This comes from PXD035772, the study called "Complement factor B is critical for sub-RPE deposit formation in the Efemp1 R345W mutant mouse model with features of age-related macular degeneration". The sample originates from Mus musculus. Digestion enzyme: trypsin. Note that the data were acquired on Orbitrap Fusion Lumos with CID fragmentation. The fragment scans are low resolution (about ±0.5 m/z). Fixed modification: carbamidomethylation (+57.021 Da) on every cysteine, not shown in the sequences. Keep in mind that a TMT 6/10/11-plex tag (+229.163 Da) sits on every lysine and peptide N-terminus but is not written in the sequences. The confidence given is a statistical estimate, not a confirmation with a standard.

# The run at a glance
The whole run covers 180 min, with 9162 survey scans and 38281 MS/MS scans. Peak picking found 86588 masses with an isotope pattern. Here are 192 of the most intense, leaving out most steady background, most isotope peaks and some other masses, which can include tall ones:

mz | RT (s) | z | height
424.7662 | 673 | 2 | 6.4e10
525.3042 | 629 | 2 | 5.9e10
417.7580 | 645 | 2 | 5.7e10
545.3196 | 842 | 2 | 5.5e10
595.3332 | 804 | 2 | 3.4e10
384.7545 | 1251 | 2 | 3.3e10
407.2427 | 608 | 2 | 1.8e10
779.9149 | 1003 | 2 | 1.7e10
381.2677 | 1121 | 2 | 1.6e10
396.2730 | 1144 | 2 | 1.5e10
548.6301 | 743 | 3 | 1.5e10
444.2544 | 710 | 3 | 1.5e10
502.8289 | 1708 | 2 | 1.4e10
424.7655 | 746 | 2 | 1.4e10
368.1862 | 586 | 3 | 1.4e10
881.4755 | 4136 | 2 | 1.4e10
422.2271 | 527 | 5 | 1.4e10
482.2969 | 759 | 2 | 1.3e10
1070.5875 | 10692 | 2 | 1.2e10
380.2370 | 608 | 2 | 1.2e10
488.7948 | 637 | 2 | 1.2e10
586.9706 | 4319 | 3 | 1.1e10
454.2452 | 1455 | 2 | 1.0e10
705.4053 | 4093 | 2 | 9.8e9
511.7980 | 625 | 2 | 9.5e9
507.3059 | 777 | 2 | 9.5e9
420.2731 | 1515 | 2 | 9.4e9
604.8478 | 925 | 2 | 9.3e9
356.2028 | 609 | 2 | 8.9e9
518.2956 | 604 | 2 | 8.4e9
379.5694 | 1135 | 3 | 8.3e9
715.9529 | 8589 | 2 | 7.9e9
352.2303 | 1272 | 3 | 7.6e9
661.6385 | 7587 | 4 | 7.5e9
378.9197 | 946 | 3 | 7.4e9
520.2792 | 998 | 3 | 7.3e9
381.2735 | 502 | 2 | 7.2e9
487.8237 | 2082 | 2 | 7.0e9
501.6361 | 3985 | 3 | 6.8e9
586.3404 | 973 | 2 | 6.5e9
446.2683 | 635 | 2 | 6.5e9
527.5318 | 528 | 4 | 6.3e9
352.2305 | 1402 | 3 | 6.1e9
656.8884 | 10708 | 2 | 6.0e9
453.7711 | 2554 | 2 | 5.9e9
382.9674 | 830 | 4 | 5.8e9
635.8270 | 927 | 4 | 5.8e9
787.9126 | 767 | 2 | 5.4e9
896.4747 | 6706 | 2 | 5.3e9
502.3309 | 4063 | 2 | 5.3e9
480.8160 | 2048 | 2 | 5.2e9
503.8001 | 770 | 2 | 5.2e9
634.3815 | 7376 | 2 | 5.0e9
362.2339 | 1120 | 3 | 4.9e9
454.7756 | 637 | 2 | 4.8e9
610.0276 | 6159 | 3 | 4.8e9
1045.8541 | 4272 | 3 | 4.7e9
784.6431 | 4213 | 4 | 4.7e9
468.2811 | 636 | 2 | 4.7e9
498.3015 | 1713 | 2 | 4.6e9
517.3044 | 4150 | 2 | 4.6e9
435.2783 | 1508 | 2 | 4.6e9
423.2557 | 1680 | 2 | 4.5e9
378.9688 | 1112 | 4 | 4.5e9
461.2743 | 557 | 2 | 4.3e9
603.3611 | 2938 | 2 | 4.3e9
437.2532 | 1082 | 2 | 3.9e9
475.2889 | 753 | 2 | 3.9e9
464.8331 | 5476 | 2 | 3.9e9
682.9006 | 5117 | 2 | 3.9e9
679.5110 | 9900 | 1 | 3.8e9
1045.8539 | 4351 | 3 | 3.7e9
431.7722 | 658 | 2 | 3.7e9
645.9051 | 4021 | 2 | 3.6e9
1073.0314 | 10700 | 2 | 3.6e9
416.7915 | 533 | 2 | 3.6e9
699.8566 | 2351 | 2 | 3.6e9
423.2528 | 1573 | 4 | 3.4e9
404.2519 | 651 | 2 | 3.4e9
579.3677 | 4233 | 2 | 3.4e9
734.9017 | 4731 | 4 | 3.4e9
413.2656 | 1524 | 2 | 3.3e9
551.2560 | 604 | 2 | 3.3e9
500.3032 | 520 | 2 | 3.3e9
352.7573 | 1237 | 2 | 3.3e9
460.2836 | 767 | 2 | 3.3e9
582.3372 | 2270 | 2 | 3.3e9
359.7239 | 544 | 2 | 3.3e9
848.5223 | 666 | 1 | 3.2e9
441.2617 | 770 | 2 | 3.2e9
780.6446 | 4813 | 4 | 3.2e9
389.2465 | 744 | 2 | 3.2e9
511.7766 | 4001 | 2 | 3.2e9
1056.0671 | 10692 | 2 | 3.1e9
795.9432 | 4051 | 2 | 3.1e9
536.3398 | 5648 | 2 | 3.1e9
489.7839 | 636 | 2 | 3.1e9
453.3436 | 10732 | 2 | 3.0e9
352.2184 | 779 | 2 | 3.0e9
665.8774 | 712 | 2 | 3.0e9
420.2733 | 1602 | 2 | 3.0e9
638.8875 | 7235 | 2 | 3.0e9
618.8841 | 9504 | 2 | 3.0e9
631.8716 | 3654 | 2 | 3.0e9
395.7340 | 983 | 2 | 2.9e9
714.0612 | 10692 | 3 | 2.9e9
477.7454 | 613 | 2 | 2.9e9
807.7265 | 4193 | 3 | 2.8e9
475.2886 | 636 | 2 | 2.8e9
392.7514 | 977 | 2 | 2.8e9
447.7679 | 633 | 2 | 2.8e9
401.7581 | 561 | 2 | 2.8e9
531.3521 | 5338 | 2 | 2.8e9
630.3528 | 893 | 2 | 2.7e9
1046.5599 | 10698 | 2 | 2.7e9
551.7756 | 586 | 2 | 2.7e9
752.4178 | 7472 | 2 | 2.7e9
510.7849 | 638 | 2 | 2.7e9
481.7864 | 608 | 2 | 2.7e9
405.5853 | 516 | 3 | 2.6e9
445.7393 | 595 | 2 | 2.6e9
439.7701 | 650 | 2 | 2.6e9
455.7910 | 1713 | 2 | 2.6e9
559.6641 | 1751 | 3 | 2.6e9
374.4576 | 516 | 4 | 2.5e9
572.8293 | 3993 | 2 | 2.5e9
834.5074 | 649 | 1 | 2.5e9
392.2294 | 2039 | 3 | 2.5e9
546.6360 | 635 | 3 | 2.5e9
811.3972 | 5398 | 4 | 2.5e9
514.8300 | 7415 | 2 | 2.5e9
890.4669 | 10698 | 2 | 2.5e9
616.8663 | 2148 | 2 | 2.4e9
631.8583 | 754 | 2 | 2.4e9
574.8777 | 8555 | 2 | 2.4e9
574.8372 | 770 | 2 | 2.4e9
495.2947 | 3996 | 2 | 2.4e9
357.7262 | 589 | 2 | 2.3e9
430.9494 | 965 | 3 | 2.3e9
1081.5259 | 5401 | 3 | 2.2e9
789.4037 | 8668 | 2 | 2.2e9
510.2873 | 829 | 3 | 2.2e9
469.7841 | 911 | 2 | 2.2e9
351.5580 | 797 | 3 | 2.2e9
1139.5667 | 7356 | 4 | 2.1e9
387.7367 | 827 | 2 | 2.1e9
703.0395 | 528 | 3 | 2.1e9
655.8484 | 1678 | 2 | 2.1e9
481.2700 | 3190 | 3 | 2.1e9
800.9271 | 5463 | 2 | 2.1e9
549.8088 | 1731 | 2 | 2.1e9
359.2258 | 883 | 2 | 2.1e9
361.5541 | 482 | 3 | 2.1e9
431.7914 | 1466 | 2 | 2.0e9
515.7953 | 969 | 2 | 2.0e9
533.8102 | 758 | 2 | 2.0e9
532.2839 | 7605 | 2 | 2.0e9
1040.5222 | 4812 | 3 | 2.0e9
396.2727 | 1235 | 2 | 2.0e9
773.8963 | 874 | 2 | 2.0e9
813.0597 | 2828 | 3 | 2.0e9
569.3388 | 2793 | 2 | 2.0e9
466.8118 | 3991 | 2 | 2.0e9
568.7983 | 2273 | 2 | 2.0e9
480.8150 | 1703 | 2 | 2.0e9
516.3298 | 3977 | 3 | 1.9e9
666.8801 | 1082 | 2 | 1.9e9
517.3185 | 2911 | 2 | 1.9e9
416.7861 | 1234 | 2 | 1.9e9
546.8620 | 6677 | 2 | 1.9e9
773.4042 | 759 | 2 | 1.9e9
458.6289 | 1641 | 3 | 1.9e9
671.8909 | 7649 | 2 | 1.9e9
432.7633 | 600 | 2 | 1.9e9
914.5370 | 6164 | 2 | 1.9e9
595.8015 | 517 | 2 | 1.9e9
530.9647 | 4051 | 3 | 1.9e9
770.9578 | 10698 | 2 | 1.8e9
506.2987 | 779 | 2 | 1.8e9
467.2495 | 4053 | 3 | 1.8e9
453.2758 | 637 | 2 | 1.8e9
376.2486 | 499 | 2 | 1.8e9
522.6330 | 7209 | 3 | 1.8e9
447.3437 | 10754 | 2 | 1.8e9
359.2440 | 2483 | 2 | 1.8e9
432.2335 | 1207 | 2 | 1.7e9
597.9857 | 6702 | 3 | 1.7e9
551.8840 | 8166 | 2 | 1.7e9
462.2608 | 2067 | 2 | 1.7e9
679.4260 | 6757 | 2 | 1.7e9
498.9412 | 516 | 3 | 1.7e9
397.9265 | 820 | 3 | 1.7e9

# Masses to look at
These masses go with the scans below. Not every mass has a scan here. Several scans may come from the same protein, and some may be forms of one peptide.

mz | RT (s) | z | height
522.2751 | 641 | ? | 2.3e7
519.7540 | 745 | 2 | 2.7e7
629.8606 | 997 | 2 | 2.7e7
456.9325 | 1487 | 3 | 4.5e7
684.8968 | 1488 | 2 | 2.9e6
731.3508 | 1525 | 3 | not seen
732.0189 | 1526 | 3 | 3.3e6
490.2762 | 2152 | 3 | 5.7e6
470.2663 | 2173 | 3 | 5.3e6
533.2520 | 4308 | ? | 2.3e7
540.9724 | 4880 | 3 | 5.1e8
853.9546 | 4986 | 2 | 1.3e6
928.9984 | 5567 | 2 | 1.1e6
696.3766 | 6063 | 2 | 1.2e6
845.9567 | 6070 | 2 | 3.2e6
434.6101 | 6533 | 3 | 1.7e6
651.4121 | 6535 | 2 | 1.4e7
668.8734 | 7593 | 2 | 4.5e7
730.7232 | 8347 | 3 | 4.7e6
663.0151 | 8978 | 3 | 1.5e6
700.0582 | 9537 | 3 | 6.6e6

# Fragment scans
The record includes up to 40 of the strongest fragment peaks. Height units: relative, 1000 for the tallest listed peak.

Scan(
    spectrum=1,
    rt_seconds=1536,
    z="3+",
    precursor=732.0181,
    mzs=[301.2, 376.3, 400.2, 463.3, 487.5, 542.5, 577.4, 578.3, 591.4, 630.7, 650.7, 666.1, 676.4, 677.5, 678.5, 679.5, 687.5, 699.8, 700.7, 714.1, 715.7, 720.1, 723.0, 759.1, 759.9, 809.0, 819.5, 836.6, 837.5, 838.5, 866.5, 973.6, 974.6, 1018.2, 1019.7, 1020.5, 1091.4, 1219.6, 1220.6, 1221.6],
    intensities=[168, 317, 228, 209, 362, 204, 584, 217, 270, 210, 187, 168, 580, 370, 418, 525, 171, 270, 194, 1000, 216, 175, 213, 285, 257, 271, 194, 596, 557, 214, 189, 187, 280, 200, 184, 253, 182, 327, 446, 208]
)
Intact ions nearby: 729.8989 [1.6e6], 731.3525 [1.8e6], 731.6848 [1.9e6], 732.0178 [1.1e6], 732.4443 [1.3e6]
Assigned peaks: y1 376.3, y2 463.3, y3 577.4, y4 676.4, y5 836.6, y6 973.6, y6(2+) 487.5, y9(2+) 630.7, y10(2+) 666.1, b7 1020.5, b8 1091.4, b9 1219.6, b11(2+) 759.1, y5-NH3 819.5, y7-H2O(2+) 542.5, y3 M+1 578.3
Plausible peptides: {"CQCPSASAQHCVNSK with an M+2 precursor": "50%", "CQCPSASAQ[Deamidated]HCVNSK with an M+1 precursor": "45%"}
A deamidated peptide is hard to tell from a heavier isotope of the unmodified one.
Source protein: Integrin beta-8 (Itgb8, Q0VBD0)

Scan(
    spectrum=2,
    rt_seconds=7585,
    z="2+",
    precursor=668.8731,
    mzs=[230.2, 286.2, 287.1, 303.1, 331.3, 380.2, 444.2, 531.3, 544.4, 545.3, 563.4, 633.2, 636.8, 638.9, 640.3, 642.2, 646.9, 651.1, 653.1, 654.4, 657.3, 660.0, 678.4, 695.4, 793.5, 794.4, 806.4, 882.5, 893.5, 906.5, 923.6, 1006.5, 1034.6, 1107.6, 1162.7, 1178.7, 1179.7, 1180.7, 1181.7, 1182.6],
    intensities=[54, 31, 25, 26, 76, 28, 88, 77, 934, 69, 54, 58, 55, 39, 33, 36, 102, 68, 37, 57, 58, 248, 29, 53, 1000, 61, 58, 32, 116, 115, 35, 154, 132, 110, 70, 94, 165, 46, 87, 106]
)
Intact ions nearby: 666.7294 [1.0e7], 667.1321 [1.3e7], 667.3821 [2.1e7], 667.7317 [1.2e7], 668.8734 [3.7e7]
Assigned peaks: y4 544.4, y6 806.4, y7 893.5, y8 1006.5, b1 331.3, b2 444.2, b3 531.3, b4 678.4, b5 793.5, b6 906.5, b7 1034.6, b8 1162.7, y2-NH3 286.2, parent-H2O(2+) 660.0, y4 M+1 545.3, b5 M+1 794.4
Plausible peptides: {"TLSFDLQQR": "99%"}
Source protein: N-terminal EF-hand calcium-binding protein 2 (Necab2, Q91ZP9)

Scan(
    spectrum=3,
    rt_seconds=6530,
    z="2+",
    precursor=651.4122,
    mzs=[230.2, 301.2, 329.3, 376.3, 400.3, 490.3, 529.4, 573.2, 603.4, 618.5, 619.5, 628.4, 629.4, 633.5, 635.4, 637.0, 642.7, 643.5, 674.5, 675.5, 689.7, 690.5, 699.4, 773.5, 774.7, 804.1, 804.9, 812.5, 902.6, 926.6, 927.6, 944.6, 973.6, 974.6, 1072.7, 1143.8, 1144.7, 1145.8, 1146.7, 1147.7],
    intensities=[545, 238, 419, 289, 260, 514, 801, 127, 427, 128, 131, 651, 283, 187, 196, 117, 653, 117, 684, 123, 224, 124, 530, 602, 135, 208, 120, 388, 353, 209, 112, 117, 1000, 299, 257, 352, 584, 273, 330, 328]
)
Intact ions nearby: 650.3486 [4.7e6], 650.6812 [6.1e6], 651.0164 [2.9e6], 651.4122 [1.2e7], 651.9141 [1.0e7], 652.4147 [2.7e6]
Assigned peaks: y1 376.3, y2 490.3, y3 603.4, y4 674.5, y5 773.5, y6 902.6, y7 973.6, b1 329.3, b2 400.3, b3 529.4, b4 628.4, b5 699.4, b6 812.5, b7 926.6, a1 301.2, parent-H2O(2+) 642.7, b4 M+1 629.4, y4 M+1 675.5, y5 M+1 774.7, b7 M+1 927.6, y7 M+1 974.6
Plausible peptides: {"VAEVALNK": "99%"}
Source protein: Thialysine N-epsilon-acetyltransferase (Sat2, Q6P8J2)

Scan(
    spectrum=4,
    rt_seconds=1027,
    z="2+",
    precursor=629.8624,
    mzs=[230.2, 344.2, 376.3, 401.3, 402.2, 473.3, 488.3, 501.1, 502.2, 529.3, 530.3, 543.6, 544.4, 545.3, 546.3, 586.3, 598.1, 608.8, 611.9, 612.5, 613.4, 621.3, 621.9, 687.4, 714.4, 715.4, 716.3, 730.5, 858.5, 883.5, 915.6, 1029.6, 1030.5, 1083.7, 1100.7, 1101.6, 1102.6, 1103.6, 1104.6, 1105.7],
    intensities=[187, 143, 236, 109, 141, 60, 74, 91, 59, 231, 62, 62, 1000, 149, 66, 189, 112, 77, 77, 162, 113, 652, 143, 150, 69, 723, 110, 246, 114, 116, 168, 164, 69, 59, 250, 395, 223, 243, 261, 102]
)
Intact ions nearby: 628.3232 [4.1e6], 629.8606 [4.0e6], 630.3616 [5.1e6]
Assigned peaks: y1 376.3, y3 544.4, y5 730.5, y6 858.5, y7 915.6, b1 344.2, b2 401.3, b3 529.3, b4 586.3, b5 715.4, b7 883.5, parent-H2O(2+) 621.3, b3 M+1 530.3, y3 M+1 545.3, b5 M+1 716.3
Plausible peptides: {"NGQGEPAK": "99%"}
Source protein: Peptidyl-prolyl cis-trans isomerase NIMA-interacting 1 (Pin1, Q9QUR7)

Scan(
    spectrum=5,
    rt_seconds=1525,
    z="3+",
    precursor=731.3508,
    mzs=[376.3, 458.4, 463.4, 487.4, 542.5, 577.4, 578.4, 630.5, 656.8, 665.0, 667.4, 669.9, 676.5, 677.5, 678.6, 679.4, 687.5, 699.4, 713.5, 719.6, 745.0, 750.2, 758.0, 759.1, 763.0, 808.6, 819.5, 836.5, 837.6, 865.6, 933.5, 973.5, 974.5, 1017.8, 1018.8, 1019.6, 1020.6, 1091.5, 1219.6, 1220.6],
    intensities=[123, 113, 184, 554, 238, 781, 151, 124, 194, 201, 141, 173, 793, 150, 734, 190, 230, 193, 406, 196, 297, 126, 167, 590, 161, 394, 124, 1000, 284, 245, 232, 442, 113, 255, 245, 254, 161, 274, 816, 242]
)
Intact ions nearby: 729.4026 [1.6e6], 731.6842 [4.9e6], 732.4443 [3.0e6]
Assigned peaks: y1 376.3, y2 463.4, y3 577.4, y4 676.5, y5 836.5, y6 973.5, y6(2+) 487.4, y9(2+) 630.5, y12(2+) 758.0, b6 933.5, b8 1091.5, b9 1219.6, b11(2+) 759.1, b12(2+) 808.6, b13(2+) 865.6, y5-NH3 819.5, y7-H2O(2+) 542.5, b10-H2O(2+) 669.9, y3 M+1 578.4, y4 M+1 677.5, y5 M+1 837.6, y6 M+1 974.5, b9 M+1 1220.6
Plausible peptides: {"CQCPSASAQHCVNSK": "99%"}
Source protein: Integrin beta-8 (Itgb8, Q0VBD0)

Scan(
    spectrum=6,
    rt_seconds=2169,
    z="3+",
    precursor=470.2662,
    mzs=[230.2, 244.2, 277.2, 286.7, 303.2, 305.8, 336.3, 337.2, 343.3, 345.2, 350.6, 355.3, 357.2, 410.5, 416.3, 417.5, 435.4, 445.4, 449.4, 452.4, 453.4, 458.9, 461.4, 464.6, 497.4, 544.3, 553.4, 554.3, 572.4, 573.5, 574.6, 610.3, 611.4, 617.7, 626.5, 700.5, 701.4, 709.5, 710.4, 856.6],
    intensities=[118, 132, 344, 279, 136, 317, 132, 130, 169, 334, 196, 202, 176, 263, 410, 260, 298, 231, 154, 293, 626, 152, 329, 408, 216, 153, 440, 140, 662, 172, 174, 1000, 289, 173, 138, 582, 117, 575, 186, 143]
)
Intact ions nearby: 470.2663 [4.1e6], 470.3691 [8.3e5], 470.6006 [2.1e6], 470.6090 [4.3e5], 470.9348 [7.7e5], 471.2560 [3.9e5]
Assigned peaks: y2 303.2, y3 416.3, y4 553.4, y4(2+) 277.2, y5 610.3, y5(2+) 305.8, y6 709.5, y6(2+) 355.3, b1 345.2, b3 572.4, b4 700.5, b6 856.6, b7(2+) 497.4, a2 445.4, parent-H2O(3+) 464.6, b3 M+1 573.5, y5 M+1 611.4, b4 M+1 701.4, y6 M+1 710.4
Plausible peptides: {"DQVQVGHLQR": "99%"}
Source protein: Xin actin-binding repeat-containing protein 1 (Xirp1, O70373)

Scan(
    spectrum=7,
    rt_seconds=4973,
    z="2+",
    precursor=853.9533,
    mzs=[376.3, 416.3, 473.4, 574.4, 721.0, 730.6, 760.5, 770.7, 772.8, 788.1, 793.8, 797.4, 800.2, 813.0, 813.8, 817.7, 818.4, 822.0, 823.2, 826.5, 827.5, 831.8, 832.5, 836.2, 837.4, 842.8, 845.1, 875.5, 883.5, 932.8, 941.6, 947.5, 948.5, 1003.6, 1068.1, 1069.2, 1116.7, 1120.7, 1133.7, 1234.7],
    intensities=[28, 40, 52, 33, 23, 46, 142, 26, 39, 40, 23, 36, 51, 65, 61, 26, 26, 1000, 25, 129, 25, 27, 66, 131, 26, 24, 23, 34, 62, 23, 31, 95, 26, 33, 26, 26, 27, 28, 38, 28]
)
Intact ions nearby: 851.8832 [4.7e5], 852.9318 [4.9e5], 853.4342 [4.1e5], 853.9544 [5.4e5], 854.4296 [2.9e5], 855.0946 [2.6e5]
Assigned peaks: y1 376.3, y2 473.4, y3 574.4, y5 760.5, y6 875.5, y7 1003.6, b5 832.5, b6 947.5, b8 1133.7, b9 1234.7, a2 416.3, parent-H2O(2+) 845.1, b6 M+1 948.5
Plausible peptides: {"DVM[Oxidation]LQN[Deamidated]GETPK": "99%"}
Source protein: Chromodomain-helicase-DNA-binding protein 4 (Chd4, Q6PDQ2)

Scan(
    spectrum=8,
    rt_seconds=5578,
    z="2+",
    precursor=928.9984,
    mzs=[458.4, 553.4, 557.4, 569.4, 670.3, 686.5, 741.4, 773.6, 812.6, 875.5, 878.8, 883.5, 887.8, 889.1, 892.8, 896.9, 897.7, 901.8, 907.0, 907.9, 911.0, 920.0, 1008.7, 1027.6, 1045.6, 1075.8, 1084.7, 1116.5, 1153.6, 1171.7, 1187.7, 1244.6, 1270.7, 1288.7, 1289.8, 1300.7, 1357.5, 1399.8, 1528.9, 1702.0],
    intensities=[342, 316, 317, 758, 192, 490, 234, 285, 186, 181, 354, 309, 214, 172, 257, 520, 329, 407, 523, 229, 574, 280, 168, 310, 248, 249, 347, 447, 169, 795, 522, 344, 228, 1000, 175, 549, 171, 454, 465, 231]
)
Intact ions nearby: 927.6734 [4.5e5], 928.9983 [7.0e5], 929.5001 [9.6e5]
Assigned peaks: y5 569.4, y6 670.3, y7 741.4, y8 812.6, y9 883.5, y11 1027.6, y12 1084.7, y13 1171.7, y14 1300.7, y15 1399.8, y16 1528.9, b2 458.4, b3 557.4, b4 686.5, b5 773.6, b9 1045.6, b10 1116.5, b11 1187.7, b12 1288.7, y13-H2O 1153.6, b12-H2O 1270.7, parent-H2O(2+) 920.0, b12 M+1 1289.8
Plausible peptides: {"VEVESGGSAAATPPLSR": "99%"}
Source protein: TSC22 domain family protein 4 (Tsc22d4, Q9EQN3)

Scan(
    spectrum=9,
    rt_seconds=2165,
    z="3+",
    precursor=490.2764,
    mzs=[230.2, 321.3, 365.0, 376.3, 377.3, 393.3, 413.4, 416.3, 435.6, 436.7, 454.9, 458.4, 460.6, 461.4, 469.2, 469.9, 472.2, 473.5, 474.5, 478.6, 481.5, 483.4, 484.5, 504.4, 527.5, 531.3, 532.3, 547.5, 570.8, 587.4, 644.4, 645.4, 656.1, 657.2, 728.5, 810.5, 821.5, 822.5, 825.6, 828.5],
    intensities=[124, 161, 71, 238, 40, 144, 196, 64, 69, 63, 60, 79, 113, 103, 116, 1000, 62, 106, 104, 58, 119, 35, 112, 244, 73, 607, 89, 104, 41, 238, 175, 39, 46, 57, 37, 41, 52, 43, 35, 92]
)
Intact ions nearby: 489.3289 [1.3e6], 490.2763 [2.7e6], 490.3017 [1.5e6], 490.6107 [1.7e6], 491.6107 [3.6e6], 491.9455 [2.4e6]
Assigned peaks: y1 376.3, y2 504.4, y3(2+) 321.3, y4 728.5, y4(2+) 365.0, y5 825.6, y5(2+) 413.4, y6(2+) 469.9, y7(2+) 527.5, b2 416.3, b3 531.3, b4 644.4, b6 828.5, b7(2+) 483.4, b8(2+) 547.5, b6-H2O 810.5, parent-H2O(3+) 484.5, y1 M+1 377.3, b3 M+1 532.3, b4 M+1 645.4
Plausible peptides: {"ADDLPSHQK": "99%"}
Source protein: Serine/threonine-protein kinase LMTK2 (Lmtk2, Q3TYD6)

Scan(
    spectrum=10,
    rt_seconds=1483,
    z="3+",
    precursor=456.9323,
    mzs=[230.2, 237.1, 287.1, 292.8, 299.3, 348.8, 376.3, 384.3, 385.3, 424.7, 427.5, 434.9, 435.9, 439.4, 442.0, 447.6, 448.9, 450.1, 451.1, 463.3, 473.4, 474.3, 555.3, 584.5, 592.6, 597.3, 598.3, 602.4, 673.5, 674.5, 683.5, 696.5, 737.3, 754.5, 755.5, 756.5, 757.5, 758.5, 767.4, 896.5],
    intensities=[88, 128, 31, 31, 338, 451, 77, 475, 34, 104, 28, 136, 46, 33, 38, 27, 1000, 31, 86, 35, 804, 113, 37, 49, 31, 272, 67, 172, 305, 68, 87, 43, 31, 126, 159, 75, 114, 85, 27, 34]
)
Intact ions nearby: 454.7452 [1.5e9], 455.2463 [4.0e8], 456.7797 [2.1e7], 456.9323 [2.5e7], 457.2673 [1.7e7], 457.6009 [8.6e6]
Assigned peaks: y1 376.3, y2 473.4, y2(2+) 237.1, y3 602.4, y4 673.5, b3 597.3, b3(2+) 299.3, b4 696.5, b4(2+) 348.8, b5 767.4, b5(2+) 384.3, b6 896.5, b6(2+) 448.9, y3-H2O 584.5, y5-H2O 754.5, y5-NH3 755.5, parent-H2O(3+) 451.1, y2 M+1 474.3, b3 M+1 598.3, y4 M+1 674.5, y5-NH3 M+1 756.5
Plausible peptides: {"TEHVAEPK": "98%"}
Source protein: Protein MGARP (Mgarp, Q8VI64)

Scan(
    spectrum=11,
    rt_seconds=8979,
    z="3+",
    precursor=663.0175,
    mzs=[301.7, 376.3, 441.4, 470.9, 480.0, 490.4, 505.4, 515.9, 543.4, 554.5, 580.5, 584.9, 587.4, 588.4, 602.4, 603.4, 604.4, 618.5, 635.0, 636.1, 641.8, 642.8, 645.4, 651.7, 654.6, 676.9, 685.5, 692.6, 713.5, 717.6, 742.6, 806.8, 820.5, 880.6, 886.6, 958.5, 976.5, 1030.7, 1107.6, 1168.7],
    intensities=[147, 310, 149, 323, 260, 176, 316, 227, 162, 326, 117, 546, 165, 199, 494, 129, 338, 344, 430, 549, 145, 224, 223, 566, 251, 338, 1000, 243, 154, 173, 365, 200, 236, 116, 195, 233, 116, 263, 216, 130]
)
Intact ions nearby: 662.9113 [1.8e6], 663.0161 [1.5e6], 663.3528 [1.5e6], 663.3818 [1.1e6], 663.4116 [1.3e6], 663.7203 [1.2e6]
Assigned peaks: y1 376.3, y2 490.4, y3 604.4, y4 717.6, y5 880.6, y9(2+) 651.7, b4 588.4, b5 685.5, b8 976.5, b9 1107.6, b9(2+) 554.5, b10(2+) 636.1, b11(2+) 692.6, b13(2+) 806.8, y3-NH3 587.4, b8-H2O 958.5, b8-H2O(2+) 480.0
Plausible peptides: {"GTEAPFSGMYLNNK": "99%"}
Source protein: Methionine-R-sulfoxide reductase B2, mitochondrial (Msrb2, Q78J03)

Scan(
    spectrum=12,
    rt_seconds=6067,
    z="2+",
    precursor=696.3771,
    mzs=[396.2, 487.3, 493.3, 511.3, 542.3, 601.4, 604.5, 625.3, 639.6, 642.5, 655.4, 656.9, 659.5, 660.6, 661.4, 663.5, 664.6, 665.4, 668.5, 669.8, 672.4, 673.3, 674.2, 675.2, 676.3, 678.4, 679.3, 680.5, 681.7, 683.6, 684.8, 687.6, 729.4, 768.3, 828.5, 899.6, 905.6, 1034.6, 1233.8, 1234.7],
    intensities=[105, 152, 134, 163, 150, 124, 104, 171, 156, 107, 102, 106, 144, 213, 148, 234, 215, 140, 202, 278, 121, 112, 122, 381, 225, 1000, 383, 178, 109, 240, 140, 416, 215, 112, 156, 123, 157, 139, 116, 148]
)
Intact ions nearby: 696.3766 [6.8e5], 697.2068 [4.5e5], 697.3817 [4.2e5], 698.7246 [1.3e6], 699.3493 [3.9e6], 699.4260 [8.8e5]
Assigned peaks: y4 493.3, y6 663.5, y8 905.6, y9 1034.6, b2 487.3, b4 729.4, b5 828.5, b6 899.6, parent-H2O(2+) 687.6
Plausible peptides: {"QELEVAGNFR": "99%"}
Source protein: Isoform 6 of Synaptojanin-2 (Synj2, Q9D2G5-6)

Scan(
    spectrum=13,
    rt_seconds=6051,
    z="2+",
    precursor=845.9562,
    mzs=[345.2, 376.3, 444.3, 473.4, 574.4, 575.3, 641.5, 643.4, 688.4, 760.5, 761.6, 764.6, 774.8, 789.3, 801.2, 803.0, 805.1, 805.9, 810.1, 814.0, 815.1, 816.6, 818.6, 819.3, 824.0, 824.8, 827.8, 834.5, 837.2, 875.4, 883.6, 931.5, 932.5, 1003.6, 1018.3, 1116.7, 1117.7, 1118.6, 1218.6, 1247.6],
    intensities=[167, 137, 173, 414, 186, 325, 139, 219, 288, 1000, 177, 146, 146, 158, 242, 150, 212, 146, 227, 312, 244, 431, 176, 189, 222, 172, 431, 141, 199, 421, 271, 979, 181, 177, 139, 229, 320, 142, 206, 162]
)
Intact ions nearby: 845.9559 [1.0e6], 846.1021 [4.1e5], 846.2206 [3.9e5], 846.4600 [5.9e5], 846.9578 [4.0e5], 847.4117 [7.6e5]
Compared with scan 7, the neutral mass is about 15.99 Da lighter. Shared peaks include scan 7's y1, y2, y3, y5, y6 and y7. Moved by the same mass: that scan's b5 to 816.6, b6 to 931.5, b8 to 1117.7, b9 to 1218.6.
Assigned peaks: y1 376.3, y2 473.4, y3 574.4, y5 760.5, y6 875.4, y7 1003.6, y8 1116.7, y9 1247.6, b1 345.2, b2 444.3, b3 575.3, b4 688.4, b5 816.6, b6 931.5, b8 1117.7, b9 1218.6, parent-H2O(2+) 837.2, y5 M+1 761.6, b6 M+1 932.5, b8 M+1 1118.6
Plausible peptides: {"DVMLQN[Deamidated]GETPK": "99%"}
Source protein: Chromodomain-helicase-DNA-binding protein 4 (Chd4, Q6PDQ2)

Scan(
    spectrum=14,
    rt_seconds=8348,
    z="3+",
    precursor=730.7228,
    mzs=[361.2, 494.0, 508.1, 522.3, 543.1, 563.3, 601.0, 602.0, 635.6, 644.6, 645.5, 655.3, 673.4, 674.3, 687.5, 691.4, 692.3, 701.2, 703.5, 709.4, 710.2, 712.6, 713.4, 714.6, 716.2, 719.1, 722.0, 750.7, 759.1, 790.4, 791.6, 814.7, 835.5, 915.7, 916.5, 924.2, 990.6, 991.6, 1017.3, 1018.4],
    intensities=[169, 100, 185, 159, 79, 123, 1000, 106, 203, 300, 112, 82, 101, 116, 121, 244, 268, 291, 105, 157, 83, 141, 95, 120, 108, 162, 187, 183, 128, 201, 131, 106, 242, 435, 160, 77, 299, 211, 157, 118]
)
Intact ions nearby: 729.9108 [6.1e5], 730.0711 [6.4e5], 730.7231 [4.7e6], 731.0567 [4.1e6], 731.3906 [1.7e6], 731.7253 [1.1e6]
Assigned peaks: y3 361.2, y5 563.3, y6 691.4, y7 790.4, y9 990.6, b8(2+) 543.1, b9(2+) 601.0, b10(2+) 644.6, b11(2+) 701.2, b12(2+) 750.7, b13(2+) 814.7, b15(2+) 915.7, y6-NH3 674.3, b10-H2O(2+) 635.6, y7 M+1 791.6, y9 M+1 991.6
Plausible peptides: {"DRLALSEADSLVQSDVSR": "90%"}
Source protein: Mitochondrial import inner membrane translocase subunit Tim29 (Timm29, Q8BGX2)

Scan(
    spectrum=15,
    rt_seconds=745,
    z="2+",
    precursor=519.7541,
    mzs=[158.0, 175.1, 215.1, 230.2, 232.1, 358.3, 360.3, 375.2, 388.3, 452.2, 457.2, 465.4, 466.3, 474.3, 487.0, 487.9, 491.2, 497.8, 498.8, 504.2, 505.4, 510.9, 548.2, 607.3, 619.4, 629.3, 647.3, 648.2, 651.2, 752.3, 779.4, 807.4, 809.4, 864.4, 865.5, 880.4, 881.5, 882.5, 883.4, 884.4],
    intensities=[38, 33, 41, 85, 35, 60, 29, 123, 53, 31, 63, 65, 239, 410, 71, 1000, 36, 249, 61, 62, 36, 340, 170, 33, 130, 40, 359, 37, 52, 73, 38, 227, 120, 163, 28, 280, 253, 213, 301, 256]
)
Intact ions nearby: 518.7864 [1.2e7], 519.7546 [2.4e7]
Assigned peaks: y1 175.1, y2 232.1, y4 491.2, y5 651.2, y6 752.3, b2 388.3, b3 548.2, b4 647.3, b5 807.4, b6 864.4, y1-NH3 158.0, y2-NH3 215.1, y3-NH3 375.2, b4-H2O 629.3, a2 360.3, a5 779.4, parent-H2O(2+) 510.9, b4 M+1 648.2, b6 M+1 865.5
Plausible peptides: {"GTCVCGR": "99%"}
Source protein: Integrin beta-8 (Itgb8, Q0VBD0)

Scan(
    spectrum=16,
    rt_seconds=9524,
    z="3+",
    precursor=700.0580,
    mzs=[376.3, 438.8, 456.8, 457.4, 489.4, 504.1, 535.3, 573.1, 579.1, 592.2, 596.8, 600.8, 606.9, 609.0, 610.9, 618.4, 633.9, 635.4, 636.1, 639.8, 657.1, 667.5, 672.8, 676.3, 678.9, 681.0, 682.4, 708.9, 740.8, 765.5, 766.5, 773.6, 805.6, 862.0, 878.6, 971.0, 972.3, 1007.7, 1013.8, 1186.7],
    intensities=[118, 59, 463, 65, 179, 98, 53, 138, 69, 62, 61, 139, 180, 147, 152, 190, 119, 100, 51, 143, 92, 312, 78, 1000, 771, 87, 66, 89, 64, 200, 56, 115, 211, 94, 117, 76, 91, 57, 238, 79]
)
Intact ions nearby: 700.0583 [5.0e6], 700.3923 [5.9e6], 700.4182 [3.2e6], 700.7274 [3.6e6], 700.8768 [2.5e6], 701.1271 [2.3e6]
Assigned peaks: y1 376.3, y2 489.4, y3 618.4, y4 765.5, y5 878.6, b5(2+) 438.8, b9(2+) 610.9, b10(2+) 667.5, b11(2+) 740.8, b12(2+) 805.6, b13(2+) 862.0, y4 M+1 766.5
Plausible peptides: {"IRDM[Oxidation]DSGTVLFEIK": "90%"}
Source protein: Protein unc-119 homolog A (Unc119, Q9Z2R6)

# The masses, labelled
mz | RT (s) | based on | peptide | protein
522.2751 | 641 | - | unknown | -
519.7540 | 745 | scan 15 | GTCVCGR | Itgb8
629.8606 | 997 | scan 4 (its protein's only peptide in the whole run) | NGQGEPAK | Pin1 (rests on one peptide)
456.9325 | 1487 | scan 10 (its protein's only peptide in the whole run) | TEHVAEPK | Mgarp (rests on one peptide)
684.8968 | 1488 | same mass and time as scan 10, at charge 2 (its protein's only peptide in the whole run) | TEHVAEPK | Mgarp (rests on one peptide)
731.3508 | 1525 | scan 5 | CQCPSASAQHCVNSK | Itgb8
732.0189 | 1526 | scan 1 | CQCPSASAQHCVNSK with an M+2 precursor (uncertain) | Itgb8
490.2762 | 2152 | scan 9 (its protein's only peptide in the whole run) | ADDLPSHQK | Lmtk2 (rests on one peptide)
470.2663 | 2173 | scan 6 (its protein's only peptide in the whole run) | DQVQVGHLQR | Xirp1 (rests on one peptide)
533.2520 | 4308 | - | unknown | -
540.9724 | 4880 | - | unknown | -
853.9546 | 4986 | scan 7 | DVM[Oxidation]LQN[Deamidated]GETPK | Chd4
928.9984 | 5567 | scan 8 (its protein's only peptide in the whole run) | VEVESGGSAAATPPLSR | Tsc22d4 (rests on one peptide)
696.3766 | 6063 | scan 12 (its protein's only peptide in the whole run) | QELEVAGNFR | Synj2 (rests on one peptide)
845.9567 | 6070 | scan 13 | DVMLQN[Deamidated]GETPK | Chd4
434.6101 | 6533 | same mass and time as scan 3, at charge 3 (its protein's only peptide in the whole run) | VAEVALNK | Sat2 (rests on one peptide)
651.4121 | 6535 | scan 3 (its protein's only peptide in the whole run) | VAEVALNK | Sat2 (rests on one peptide)
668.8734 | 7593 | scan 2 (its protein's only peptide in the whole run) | TLSFDLQQR | Necab2 (rests on one peptide)
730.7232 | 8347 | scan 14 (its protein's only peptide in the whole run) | DRLALSEADSLVQSDVSR | Timm29 (rests on one peptide)
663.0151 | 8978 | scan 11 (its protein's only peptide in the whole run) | GTEAPFSGMYLNNK | Msrb2 (rests on one peptide)
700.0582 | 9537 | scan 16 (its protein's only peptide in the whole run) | IRDM[Oxidation]DSGTVLFEIK | Unc119 (rests on one peptide)

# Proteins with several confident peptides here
- Scans 1, 5 and 15: 2 peptides of Integrin beta-8 (Itgb8, Q0VBD0). These scans cover residues 582-596 and 604-610 of its 767 residues.